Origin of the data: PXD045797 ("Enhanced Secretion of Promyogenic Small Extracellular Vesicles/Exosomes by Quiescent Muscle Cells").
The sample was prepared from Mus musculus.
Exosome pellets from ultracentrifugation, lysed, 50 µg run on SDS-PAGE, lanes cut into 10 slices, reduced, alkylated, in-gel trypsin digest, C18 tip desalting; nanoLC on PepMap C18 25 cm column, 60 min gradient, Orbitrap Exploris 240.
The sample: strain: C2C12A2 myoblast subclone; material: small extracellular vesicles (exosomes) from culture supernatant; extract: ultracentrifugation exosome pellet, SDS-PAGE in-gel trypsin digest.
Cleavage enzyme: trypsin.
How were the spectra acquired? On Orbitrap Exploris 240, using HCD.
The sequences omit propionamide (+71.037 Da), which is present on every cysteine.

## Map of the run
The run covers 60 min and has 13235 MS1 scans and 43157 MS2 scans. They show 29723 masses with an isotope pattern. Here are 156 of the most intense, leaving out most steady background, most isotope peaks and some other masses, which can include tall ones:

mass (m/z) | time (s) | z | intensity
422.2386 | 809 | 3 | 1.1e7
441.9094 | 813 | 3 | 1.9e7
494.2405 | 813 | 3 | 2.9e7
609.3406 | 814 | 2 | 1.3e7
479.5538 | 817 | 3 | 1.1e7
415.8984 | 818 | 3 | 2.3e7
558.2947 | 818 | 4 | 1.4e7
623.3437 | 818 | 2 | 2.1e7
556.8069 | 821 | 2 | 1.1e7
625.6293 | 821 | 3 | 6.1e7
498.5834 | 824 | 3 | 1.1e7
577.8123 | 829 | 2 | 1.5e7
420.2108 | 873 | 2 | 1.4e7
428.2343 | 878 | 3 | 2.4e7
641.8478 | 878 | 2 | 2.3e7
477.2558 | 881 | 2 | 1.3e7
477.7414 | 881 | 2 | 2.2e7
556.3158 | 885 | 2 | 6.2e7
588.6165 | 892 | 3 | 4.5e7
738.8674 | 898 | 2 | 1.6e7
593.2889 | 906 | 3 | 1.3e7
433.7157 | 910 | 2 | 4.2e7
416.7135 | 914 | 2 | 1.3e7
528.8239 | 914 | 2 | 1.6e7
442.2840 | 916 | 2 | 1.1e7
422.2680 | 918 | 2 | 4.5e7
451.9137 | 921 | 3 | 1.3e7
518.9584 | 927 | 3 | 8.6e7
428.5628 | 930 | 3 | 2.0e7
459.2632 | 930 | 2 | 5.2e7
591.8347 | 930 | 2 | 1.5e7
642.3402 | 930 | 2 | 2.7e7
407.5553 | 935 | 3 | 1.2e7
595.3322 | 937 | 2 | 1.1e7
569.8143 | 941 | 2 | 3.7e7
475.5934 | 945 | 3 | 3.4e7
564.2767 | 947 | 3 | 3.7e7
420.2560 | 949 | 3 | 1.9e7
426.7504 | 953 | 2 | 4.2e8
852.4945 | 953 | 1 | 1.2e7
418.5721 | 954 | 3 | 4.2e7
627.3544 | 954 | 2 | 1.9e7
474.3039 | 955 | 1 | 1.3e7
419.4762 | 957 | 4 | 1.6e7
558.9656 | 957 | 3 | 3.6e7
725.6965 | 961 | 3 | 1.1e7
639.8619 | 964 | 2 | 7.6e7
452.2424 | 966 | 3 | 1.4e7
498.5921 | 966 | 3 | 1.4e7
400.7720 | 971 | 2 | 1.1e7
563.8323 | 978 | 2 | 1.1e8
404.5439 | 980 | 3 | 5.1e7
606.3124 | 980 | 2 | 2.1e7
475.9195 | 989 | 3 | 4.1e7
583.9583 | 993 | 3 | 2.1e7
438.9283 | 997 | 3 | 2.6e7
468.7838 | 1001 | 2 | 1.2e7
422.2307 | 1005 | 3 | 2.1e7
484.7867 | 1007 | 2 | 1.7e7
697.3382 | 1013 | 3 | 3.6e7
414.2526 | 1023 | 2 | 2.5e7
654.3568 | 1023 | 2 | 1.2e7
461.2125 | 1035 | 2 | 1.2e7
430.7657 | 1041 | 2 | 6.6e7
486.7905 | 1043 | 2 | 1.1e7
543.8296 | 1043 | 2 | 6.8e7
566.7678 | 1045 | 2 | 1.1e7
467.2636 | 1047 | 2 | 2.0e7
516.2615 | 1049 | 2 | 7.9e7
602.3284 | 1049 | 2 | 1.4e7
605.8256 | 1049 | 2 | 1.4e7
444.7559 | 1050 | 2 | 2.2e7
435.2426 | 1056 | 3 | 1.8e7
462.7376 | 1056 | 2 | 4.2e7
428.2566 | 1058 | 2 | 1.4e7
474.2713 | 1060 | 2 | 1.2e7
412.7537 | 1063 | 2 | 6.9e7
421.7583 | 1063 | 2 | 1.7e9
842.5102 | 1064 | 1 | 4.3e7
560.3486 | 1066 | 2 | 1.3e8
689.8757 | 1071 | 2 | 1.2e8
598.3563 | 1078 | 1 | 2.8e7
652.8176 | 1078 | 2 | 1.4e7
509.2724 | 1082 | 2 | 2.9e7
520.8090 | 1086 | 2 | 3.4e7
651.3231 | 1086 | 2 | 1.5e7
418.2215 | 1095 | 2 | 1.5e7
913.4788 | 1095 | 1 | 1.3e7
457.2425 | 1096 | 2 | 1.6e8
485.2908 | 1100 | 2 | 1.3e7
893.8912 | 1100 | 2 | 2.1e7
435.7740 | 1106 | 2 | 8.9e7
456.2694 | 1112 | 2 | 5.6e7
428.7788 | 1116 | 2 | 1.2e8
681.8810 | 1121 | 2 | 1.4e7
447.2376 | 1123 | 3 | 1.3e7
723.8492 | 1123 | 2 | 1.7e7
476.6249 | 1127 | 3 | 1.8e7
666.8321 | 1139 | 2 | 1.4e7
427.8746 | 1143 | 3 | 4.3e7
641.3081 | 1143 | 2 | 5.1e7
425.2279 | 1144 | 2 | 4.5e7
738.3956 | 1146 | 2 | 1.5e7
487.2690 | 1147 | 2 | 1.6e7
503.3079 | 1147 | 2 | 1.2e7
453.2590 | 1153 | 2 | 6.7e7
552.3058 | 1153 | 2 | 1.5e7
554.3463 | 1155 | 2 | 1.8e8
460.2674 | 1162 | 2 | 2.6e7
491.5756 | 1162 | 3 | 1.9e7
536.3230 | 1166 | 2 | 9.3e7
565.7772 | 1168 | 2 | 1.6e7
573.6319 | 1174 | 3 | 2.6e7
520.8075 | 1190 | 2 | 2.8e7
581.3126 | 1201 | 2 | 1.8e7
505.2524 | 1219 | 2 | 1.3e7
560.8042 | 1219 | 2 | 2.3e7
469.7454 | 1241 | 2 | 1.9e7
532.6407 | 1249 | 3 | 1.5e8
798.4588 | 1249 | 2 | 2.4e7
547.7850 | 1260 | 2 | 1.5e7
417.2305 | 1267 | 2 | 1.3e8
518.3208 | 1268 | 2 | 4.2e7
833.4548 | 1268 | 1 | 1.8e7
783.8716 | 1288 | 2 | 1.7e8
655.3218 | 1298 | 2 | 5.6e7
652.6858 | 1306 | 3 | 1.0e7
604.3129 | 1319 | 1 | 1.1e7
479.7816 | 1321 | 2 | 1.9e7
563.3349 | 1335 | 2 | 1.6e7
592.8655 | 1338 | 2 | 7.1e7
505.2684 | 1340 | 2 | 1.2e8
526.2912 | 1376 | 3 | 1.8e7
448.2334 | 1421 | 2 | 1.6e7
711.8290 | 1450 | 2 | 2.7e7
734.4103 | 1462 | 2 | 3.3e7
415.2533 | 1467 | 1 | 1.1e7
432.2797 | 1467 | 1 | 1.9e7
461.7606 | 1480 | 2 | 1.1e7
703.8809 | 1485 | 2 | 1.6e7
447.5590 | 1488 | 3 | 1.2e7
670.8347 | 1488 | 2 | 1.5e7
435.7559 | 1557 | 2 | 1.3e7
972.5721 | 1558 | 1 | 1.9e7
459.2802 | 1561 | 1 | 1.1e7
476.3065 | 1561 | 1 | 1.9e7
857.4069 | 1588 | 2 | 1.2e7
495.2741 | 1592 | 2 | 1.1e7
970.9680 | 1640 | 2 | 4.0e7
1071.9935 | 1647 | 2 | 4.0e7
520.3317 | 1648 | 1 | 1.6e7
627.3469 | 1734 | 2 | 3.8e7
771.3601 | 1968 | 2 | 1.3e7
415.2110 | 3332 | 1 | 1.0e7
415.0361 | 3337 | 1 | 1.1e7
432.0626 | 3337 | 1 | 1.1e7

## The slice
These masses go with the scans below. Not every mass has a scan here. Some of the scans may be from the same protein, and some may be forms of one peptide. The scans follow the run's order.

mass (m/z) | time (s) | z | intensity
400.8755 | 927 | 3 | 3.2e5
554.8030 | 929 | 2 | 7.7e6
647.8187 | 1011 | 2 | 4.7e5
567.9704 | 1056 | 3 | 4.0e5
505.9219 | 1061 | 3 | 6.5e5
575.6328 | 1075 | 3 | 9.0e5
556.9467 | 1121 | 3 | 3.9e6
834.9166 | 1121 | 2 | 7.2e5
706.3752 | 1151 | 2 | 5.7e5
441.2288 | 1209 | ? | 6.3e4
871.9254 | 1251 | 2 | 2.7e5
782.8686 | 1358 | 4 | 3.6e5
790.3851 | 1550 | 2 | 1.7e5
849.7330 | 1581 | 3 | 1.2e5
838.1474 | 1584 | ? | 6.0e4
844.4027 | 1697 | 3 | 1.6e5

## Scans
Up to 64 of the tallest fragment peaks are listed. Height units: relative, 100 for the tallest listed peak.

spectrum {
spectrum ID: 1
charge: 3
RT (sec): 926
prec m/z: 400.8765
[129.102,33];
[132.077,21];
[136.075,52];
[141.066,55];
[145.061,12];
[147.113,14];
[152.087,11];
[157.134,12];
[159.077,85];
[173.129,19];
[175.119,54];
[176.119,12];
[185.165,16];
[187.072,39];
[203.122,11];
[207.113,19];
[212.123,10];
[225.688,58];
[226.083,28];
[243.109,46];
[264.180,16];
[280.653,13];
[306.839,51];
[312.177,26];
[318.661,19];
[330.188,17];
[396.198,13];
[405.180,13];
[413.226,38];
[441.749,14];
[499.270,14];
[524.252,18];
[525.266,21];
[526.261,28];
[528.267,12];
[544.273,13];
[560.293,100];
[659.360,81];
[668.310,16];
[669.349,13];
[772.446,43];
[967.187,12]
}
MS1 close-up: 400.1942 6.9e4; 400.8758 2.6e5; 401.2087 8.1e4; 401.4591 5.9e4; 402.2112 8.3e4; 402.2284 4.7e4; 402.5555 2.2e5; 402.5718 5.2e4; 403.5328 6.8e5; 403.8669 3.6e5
Assignment: GENQIVFTHR 99%
Source protein: Tenascin (Tnc, Q80YX1)
Fragment annotation: {"a2": 159.077, "y1": 175.119, "b2": 187.072, "y3++": 207.113, "NQ internal": 243.109, "y4++": 280.653, "y2": 312.177, "y5++": 330.188, "y3-NH3": 396.198, "y3": 413.226, "y7-H2O++": 441.749, "y8-NH3++": 499.270, "b5-H2O": 524.252, "y4": 560.293, "y5": 659.360, "y6": 772.446}

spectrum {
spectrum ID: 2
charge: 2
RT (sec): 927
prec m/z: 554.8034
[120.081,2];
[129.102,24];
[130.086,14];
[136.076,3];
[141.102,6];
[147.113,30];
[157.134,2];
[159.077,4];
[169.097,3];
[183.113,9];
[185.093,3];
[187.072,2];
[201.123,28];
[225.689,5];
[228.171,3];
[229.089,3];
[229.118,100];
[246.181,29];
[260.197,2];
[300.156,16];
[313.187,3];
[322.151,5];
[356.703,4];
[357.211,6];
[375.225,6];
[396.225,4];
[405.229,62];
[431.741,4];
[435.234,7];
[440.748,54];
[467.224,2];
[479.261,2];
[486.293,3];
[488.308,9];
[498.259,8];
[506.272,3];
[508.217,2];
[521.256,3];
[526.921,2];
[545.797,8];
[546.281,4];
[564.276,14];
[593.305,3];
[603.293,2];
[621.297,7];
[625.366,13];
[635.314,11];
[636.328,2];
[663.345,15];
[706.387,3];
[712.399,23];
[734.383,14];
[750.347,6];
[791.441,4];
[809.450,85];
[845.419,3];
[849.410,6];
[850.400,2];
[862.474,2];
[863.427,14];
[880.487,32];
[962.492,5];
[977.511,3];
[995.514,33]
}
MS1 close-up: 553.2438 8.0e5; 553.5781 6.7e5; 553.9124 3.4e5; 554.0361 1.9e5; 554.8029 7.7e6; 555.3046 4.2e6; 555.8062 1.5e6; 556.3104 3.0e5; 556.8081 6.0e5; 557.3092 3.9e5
Assignment: LDAPSHIEVK 99%
Source protein: Tenascin (Tnc, Q80YX1)
Fragment annotation: {"y1-H2O": 129.102, "y1-NH3": 130.086, "AP-CO internal": 141.102, "y1": 147.113, "DA-CO internal": 159.077, "AP internal": 169.097, "PS internal": 185.093, "DA internal": 187.072, "a2": 201.123, "y2-H2O": 228.171, "b2": 229.118, "y2": 246.181, "b3": 300.156, "y5++": 313.187, "PSH internal": 322.151, "y6++": 356.703, "y3-H2O": 357.211, "y3": 375.225, "y7-H2O++": 396.225, "y7++": 405.229, "y8-H2O++": 431.741, "PSHI internal": 435.234, "y8++": 440.748, "SHIE internal": 467.224, "HIEV internal": 479.261, "y4": 488.308, "y9++": 498.259, "prec-H2O++": 545.797, "PSHIE internal": 564.276, "a6": 593.305, "b6-H2O": 603.293, "b6": 621.297, "y5": 625.366, "PSHIEV internal": 663.345, "a7": 706.387, "y6": 712.399, "b7": 734.383, "y7-H2O": 791.441, "y7": 809.450, "b8-H2O": 845.419, "y8-H2O": 862.474, "b8": 863.427, "y8": 880.487, "b9": 962.492, "y9-H2O": 977.511, "y9": 995.514}

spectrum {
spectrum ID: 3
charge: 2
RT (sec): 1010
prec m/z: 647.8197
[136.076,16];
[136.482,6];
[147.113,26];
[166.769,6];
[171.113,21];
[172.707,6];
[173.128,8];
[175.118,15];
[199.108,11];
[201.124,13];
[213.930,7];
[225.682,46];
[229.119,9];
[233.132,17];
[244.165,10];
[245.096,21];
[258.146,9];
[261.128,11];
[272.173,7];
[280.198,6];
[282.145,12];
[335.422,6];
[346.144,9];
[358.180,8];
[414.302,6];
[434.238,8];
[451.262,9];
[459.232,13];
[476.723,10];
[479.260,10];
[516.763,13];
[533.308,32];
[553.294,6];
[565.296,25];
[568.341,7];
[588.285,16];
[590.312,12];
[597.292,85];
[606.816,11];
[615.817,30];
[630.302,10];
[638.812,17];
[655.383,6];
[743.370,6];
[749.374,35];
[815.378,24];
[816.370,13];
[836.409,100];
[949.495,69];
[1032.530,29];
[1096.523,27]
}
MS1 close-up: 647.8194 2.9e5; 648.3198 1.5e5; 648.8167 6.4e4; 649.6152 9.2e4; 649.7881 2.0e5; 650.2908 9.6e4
Assignment: TPM[Oxidation]LSTDVSTAR 99%
Source protein: Tenascin (Tnc, Q80YX1)
Fragment annotation: {"a2": 171.113, "LS-CO internal": 173.128, "y1": 175.118, "b2": 199.108, "LS internal": 201.124, "M[Oxidation]L-CO internal": 233.132, "PM[Oxidation] internal": 245.096, "M[Oxidation]L internal": 261.128, "b3-CH4SO": 282.145, "b3": 346.144, "PM[Oxidation]L internal": 358.180, "y4": 434.238, "b4": 459.232, "y5": 533.308, "y11-CH4SO++": 565.296, "y11-H2O++": 588.285, "y11++": 597.292, "prec-CH4SO++": 615.817, "prec-H2O++": 638.812, "y7": 749.374, "y8": 836.409, "y9": 949.495, "y10-CH4SO": 1032.530, "y10": 1096.523}

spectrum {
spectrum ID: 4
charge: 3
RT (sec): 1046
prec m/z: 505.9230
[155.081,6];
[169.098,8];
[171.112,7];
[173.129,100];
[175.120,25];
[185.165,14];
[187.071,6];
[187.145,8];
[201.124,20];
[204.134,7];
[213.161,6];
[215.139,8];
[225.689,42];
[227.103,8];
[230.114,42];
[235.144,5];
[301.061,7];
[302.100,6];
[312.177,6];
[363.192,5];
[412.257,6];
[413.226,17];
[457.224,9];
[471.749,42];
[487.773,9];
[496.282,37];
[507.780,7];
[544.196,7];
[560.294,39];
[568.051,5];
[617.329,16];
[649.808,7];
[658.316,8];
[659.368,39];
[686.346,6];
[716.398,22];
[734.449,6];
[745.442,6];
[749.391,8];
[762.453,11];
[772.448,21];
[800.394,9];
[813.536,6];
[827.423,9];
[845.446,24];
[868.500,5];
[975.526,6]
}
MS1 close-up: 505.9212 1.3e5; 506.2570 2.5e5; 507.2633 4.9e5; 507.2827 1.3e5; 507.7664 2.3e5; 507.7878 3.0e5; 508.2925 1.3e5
Against scan 1, the neutral mass is about 315.14 Da heavier. Shared peaks include that scan's y1, y2, y3, y4, y5 and y6.
Assignment: TVDGENQIVFTHR 99%
Source protein: Tenascin (Tnc, Q80YX1)
Fragment annotation: {"a2": 173.129, "y1": 175.120, "b2": 201.124, "DGE internal": 302.100, "y2": 312.177, "y3": 413.226, "y8++": 507.780, "y4": 560.294, "y11-NH3++": 649.808, "y11++": 658.316, "y5": 659.368, "y6": 772.448}

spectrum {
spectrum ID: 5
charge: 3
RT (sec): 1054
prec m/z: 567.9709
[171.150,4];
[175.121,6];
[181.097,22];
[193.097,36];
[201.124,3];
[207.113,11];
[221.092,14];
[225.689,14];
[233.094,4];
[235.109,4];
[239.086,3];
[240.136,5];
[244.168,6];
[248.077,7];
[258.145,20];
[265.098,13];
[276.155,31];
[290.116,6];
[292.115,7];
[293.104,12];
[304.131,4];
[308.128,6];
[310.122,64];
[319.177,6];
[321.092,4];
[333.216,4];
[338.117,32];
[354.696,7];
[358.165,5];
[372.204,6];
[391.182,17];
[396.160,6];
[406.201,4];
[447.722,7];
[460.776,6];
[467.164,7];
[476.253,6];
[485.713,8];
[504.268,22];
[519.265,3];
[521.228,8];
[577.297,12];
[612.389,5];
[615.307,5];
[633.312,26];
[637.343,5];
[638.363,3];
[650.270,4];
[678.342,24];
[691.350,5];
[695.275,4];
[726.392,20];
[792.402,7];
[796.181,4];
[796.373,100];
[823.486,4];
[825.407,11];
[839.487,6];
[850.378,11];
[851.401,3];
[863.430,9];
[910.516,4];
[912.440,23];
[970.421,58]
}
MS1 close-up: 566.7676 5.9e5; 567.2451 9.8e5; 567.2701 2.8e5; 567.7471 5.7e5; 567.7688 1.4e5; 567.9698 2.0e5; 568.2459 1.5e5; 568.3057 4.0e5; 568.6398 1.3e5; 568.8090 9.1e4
Assignment: RSQPVSAIATTAMGSPK 90%
Source protein: Tenascin (Tnc, Q80YX1)
Fragment annotation: {"y2": 244.168, "b5-NH3++": 276.155, "b6-H2O++": 319.177, "b7-H2O++": 354.696, "b3": 372.204, "y5": 519.265, "b6-H2O": 637.343, "y7": 691.350, "b7": 726.392, "y8": 792.402, "b8": 839.487, "y9": 863.430, "b9": 910.516}

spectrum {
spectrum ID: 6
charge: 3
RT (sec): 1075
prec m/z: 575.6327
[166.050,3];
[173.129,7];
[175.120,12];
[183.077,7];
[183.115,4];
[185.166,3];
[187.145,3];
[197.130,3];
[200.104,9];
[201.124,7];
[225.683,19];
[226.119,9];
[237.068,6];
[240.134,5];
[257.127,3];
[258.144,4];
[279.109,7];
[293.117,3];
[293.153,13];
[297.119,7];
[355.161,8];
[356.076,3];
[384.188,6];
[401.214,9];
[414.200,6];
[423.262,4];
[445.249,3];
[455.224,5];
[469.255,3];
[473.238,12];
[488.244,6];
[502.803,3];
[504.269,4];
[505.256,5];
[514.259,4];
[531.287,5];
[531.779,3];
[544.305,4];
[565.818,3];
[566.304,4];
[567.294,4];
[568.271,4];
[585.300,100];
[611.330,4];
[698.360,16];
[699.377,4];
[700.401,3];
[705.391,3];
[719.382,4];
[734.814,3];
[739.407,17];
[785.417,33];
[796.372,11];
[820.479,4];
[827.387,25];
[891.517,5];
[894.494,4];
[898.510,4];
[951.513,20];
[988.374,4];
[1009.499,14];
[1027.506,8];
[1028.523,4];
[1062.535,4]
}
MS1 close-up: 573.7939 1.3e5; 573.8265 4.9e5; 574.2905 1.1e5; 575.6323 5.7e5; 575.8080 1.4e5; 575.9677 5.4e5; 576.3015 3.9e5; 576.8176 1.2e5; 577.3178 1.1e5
Assignment: KQSEPQEISLPSPER 99%
Source protein: Tenascin (Tnc, Q80YX1)
Fragment annotation: {"IS-CO internal": 173.129, "y1": 175.120, "IS-H2O internal": 183.115, "IS internal": 201.124, "PQ internal": 226.119, "b2-NH3": 240.134, "y5++": 293.153, "EPQ internal": 355.161, "y3-NH3": 384.188, "y3": 401.214, "b7++": 414.200, "b4-H2O": 455.224, "b4": 473.238, "y4": 488.244, "b9-H2O++": 505.256, "b9++": 514.259, "y5-H2O": 567.294, "y5-NH3": 568.271, "y5": 585.300, "y7": 785.417, "b7": 827.387, "y8": 898.510, "b9-H2O": 1009.499, "b9": 1027.506}

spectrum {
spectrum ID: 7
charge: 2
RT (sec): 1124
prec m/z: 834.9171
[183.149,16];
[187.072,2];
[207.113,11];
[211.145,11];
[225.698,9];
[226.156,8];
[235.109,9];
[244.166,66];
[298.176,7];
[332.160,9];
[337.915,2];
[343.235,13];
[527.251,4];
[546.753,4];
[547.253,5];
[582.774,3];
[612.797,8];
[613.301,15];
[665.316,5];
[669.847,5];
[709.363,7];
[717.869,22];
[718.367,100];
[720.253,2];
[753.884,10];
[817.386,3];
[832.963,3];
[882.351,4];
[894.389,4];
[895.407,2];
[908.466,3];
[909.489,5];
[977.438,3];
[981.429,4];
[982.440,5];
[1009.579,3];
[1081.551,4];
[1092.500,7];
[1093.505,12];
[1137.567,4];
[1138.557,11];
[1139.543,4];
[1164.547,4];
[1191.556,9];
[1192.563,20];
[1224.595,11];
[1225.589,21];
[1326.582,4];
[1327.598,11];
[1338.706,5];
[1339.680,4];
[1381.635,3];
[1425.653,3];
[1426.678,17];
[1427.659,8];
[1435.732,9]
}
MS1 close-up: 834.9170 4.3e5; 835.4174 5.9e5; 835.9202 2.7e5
Assignment: YAPISGGDHAEIDVPK 90%
Source protein: Tenascin (Tnc, Q80YX1)
Fragment annotation: {"a2": 207.113, "y2-H2O": 226.156, "b2": 235.109, "y2": 244.166, "PIS internal": 298.176, "b3": 332.160, "y3": 343.235, "PISGGD internal": 527.251, "y12++": 612.797, "y14-NH3++": 709.363, "y14++": 717.869, "y8": 908.466, "y11": 1137.567, "y12": 1224.595, "b13": 1326.582, "b14": 1425.653}

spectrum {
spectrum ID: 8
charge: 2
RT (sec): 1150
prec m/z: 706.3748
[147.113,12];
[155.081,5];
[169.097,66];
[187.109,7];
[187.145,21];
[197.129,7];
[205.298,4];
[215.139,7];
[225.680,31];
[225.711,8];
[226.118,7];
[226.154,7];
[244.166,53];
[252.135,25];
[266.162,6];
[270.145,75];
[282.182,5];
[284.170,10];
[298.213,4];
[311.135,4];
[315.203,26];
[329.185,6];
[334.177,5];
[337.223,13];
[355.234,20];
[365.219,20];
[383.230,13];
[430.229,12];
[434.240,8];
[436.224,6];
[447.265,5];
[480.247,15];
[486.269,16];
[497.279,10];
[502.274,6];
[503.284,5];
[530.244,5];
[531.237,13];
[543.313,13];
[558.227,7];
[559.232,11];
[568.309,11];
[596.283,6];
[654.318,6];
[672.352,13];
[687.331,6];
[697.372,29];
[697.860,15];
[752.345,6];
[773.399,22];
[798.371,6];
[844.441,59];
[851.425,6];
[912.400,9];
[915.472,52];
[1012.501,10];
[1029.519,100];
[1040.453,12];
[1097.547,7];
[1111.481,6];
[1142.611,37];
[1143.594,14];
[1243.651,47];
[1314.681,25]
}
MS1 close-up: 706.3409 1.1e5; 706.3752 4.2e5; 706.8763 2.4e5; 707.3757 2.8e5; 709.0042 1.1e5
Assignment: PATINAATEIDAPK 99%
Source protein: Tenascin (Tnc, Q80YX1)
Fragment annotation: {"y1": 147.113, "b2": 169.097, "TI-CO internal": 187.145, "TI-H2O internal": 197.129, "TI internal": 215.139, "y2-H2O": 226.154, "y2": 244.166, "b3-H2O": 252.135, "b3": 270.145, "y3": 315.203, "TIN internal": 329.185, "a4": 355.234, "b4-H2O": 365.219, "b4": 383.230, "y4": 430.229, "b5-NH3": 480.247, "y5": 543.313, "b6": 568.309, "y6": 672.352, "prec-H2O++": 697.372, "prec-NH3++": 697.860, "y7": 773.399, "y8": 844.441, "b9-H2O": 851.425, "y9": 915.472, "y10-NH3": 1012.501, "y10": 1029.519, "b11": 1097.547, "y11": 1142.611, "y12": 1243.651, "y13": 1314.681}

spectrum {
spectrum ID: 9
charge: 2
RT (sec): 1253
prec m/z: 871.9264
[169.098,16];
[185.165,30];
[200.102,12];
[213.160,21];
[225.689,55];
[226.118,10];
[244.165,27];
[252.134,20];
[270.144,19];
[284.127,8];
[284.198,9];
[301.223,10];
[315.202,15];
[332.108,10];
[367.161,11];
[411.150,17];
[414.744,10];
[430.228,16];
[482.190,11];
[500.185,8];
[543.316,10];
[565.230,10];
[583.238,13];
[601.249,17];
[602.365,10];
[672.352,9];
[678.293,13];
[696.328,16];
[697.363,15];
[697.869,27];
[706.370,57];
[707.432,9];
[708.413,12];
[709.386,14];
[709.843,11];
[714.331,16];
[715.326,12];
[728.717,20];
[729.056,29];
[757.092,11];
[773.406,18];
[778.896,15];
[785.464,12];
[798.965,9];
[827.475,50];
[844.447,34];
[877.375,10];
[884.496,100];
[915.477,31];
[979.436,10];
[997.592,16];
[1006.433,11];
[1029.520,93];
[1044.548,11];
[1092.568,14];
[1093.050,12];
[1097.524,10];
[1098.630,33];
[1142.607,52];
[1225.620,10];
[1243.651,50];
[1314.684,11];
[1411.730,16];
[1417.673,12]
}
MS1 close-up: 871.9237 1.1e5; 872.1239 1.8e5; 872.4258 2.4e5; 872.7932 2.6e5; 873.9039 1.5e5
Compared with scan 8, this peptide measures about 331.10 Da heavier. Shared peaks include that scan's y6, y7, y8, y9, y10, y11, y12 and y13. Shifted by that mass: that scan's b3 to 601.249 (b6 here), b4 to 714.331 (b7 here).
Assignment: ESDPATINAATEIDAPK 99%
Source protein: Tenascin (Tnc, Q80YX1)
Fragment annotation: {"PA internal": 169.098, "y2": 244.165, "PAT-H2O internal": 252.134, "PAT internal": 270.144, "y3": 315.202, "b3": 332.108, "b4-H2O": 411.150, "y4": 430.228, "b5-H2O": 482.190, "y5": 543.316, "b6-H2O": 583.238, "b6": 601.249, "y6": 672.352, "b7-H2O": 696.328, "y14-H2O++": 697.363, "y14-NH3++": 697.869, "y14++": 706.370, "b7": 714.331, "y7": 773.406, "y8": 844.447, "y9": 915.477, "y10": 1029.520, "y11": 1142.607, "y12-H2O": 1225.620, "y12": 1243.651, "y13": 1314.684, "y14": 1411.730}

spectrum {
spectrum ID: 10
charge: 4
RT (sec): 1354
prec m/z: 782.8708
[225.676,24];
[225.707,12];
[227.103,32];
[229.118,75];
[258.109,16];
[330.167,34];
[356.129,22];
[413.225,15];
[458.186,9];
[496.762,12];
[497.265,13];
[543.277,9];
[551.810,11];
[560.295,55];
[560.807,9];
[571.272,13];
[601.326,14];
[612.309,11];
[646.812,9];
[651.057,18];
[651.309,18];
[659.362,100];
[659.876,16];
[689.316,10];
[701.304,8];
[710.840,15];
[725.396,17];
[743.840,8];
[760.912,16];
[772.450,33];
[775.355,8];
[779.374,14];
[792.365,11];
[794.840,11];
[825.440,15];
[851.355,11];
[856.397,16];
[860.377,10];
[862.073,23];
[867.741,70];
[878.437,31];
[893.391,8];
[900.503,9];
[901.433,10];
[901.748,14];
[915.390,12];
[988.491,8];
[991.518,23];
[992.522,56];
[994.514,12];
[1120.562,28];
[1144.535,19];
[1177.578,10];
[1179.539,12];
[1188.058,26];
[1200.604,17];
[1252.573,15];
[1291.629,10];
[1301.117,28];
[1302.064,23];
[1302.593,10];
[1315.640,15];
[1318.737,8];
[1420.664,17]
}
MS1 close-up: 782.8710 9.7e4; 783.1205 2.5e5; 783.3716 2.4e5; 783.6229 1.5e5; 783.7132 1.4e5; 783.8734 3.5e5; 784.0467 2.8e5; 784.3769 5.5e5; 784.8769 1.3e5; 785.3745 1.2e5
Compared with scan 4, this peptide measures about 1612.71 Da heavier. Shared peaks include scan 4's y3, y4, y5 and y6.
Assignment: DLTPTPESSGSFQEHTVDGENQIVFTHR 99%
Source protein: Tenascin (Tnc, Q80YX1)
Fragment annotation: {"PE internal": 227.103, "b2": 229.118, "QE internal": 258.109, "b3": 330.167, "y3": 413.225, "PESSG internal": 458.186, "y4-NH3": 543.277, "y4": 560.295, "y5": 659.362, "y6": 772.450, "y21+++": 792.365, "y23+++": 867.741, "y7": 900.503, "y24+++": 901.433, "y20++": 1144.535, "y21-NH3++": 1179.539, "y21++": 1188.058, "y10": 1200.604, "y22++": 1252.573, "y23++": 1301.117, "y11": 1315.640}

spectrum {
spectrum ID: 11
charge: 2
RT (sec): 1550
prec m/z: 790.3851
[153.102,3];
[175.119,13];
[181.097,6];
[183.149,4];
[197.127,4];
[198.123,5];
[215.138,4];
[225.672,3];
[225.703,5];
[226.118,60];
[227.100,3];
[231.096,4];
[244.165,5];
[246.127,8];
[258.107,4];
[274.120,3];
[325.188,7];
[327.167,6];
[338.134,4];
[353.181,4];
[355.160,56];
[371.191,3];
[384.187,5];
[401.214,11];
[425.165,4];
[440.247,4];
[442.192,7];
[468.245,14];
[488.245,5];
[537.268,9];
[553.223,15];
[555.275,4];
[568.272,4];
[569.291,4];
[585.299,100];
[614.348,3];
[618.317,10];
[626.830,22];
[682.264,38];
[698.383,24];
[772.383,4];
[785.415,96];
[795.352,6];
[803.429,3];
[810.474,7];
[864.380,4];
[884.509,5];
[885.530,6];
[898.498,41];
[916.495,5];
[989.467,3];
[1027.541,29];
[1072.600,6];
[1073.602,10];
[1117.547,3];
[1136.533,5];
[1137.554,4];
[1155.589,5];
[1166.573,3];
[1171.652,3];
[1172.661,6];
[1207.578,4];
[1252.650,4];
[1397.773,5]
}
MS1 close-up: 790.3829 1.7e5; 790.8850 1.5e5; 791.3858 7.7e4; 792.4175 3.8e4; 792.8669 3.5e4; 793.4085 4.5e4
Relative to scan 6, this peptide measures about 145.12 Da lighter. Shared peaks include scan 6's y1, y3, y4, y5, y7 and y8. Moved by the same mass: scan 6's b7 to 682.264 (b6 here).
Assignment: [Gln->pyro-Glu]-QSEPQEISLPSPER 99%
Source protein: Tenascin (Tnc, Q80YX1)
Fragment annotation: {"y1": 175.119, "PQ-CO internal": 198.123, "PQ internal": 226.118, "QE internal": 258.107, "QEI-H2O internal": 353.181, "EPQ internal": 355.160, "QEI internal": 371.191, "y3-NH3": 384.187, "y3": 401.214, "b4": 425.165, "SEPQ internal": 442.192, "PQEI internal": 468.245, "y4": 488.245, "b5": 553.223, "PQEIS internal": 555.275, "y5-NH3": 568.272, "y5": 585.299, "y11-NH3++": 618.317, "y11++": 626.830, "b6": 682.264, "y6": 698.383, "y7": 785.415, "b7": 795.352, "b8-H2O": 864.380, "y8": 898.498, "y9": 1027.541, "y10": 1155.589, "y11": 1252.650}

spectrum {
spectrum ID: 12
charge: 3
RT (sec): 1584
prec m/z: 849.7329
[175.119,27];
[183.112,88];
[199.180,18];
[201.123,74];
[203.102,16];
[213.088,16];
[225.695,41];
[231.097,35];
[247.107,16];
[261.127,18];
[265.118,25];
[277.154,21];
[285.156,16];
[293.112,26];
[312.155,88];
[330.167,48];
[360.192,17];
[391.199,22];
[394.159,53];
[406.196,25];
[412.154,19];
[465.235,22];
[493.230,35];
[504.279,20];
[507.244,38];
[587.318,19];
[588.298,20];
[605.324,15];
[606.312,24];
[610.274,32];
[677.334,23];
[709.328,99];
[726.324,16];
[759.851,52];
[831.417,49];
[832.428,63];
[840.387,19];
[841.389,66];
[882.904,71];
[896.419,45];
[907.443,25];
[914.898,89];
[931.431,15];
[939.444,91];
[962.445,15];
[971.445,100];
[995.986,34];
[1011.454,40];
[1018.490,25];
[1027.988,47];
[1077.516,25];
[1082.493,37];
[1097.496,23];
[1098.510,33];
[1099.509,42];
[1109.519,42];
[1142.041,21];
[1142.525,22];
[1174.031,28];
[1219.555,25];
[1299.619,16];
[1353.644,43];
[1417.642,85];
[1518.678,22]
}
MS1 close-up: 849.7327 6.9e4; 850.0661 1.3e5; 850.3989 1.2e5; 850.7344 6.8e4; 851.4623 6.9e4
Assignment: VTEYLIM[Oxidation]YTPTHADGLEM[Oxidation]QFR 99%
Source protein: Tenascin (Tnc, Q80YX1)
Fragment annotation: {"y1": 175.119, "b2-H2O": 183.112, "b2": 201.123, "TE-CO internal": 203.102, "TE-H2O internal": 213.088, "TE internal": 231.097, "YT-H2O internal": 247.107, "IM[Oxidation] internal": 261.127, "YT internal": 265.118, "YL internal": 277.154, "EY internal": 293.112, "b3-H2O": 312.155, "b3": 330.167, "TEY internal": 394.159, "EYL internal": 406.196, "M[Oxidation]YT internal": 412.154, "a4": 465.235, "b4": 493.230, "TEYL internal": 507.244, "b5-H2O": 588.298, "b5": 606.312, "y10++": 610.274, "y12-CH4SO++": 677.334, "y12++": 709.328, "y5": 726.324, "y13++": 759.851, "y7-CH4SO": 832.428, "y14++": 841.389, "y15-CH4SO++": 882.904, "y7": 896.419, "y15++": 914.898, "y16-CH4SO++": 939.444, "y16-H2O++": 962.445, "y16++": 971.445, "y17-CH4SO++": 995.986, "y8": 1011.454, "y9-CH4SO": 1018.490, "y17++": 1027.988, "y18-CH4SO++": 1077.516, "y9": 1082.493, "y18++": 1109.519, "y19-CH4SO++": 1142.041, "y19++": 1174.031, "y10": 1219.555, "y12-CH4SO": 1353.644, "y12": 1417.642, "y13": 1518.678}

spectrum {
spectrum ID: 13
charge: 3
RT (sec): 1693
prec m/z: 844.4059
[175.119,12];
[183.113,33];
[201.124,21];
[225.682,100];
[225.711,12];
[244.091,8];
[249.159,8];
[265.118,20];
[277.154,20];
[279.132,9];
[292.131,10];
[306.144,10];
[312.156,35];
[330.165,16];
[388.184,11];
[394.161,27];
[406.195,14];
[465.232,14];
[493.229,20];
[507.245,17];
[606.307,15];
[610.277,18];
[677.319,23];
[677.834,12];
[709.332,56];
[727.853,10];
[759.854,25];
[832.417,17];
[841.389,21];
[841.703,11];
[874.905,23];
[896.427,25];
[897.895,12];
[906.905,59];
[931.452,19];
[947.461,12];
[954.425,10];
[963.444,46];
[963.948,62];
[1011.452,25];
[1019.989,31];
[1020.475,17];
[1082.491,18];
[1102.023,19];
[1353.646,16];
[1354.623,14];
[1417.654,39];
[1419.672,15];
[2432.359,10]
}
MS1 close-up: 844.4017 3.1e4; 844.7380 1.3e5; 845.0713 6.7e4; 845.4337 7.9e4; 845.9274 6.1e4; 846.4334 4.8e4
Compared with scan 12, this peptide measures about 15.98 Da lighter. The peaks in common include that scan's y7, y8, y9, y10++, y12, y12++, y13++ and y14++. Moved by the same mass, divided by the ion's charge: scan 12's y15++ to 906.905, y16++ to 963.444, y17++ to 1019.989.
Assignment: VTEYLIMYTPTHADGLEM[Oxidation]QFR 99%
Source protein: Tenascin (Tnc, Q80YX1)
Fragment annotation: {"y1": 175.119, "b2-H2O": 183.113, "b2": 201.124, "ADG internal": 244.091, "YL-CO internal": 249.159, "YT internal": 265.118, "YL internal": 277.154, "b3-H2O": 312.156, "b3": 330.165, "EYL-H2O internal": 388.184, "TEY internal": 394.161, "EYL internal": 406.195, "a4": 465.232, "b4": 493.229, "TEYL internal": 507.245, "b5": 606.307, "y10++": 610.277, "y12++": 709.332, "y13-CH4SO++": 727.853, "y13++": 759.854, "b7-H2O": 832.417, "y14++": 841.389, "y15-CH4SO++": 874.905, "y7": 896.427, "y15-H2O++": 897.895, "y15++": 906.905, "y16-CH4SO++": 931.452, "y8-CH4SO": 947.461, "y16++": 963.444, "y16++ M+1": 963.948, "y8": 1011.452, "y17++": 1019.989, "y9": 1082.491, "y12-CH4SO": 1353.646, "y12": 1417.654}

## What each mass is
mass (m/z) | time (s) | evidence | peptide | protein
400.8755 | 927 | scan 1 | GENQIVFTHR | Tnc
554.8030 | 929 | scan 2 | LDAPSHIEVK | Tnc
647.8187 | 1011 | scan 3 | TPM[Oxidation]LSTDVSTAR | Tnc
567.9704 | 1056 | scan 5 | RSQPVSAIATTAMGSPK | Tnc
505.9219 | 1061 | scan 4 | TVDGENQIVFTHR | Tnc
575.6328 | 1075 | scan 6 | KQSEPQEISLPSPER | Tnc
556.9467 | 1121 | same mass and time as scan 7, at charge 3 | YAPISGGDHAEIDVPK | Tnc
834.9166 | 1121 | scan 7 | YAPISGGDHAEIDVPK | Tnc
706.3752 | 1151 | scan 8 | PATINAATEIDAPK | Tnc
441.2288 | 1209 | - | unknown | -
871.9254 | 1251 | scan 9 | ESDPATINAATEIDAPK | Tnc
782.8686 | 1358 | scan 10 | DLTPTPESSGSFQEHTVDGENQIVFTHR | Tnc
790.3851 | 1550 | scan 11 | [Gln->pyro-Glu]-QSEPQEISLPSPER | Tnc
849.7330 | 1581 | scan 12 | VTEYLIM[Oxidation]YTPTHADGLEM[Oxidation]QFR | Tnc
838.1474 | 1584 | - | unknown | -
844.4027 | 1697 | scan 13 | VTEYLIMYTPTHADGLEM[Oxidation]QFR | Tnc

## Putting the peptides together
- Scans 1, 2, 3, 4, 5, 6, 7, 8, 9, 10, 11, 12 and 13: 12 peptides of Tenascin (Tnc, Q80YX1). These scans cover residues 76-103, 649-669, 803-812, 927-942, 973-989, 1335-1346, 1568-1582 and 1607-1623 of its 2110 residues.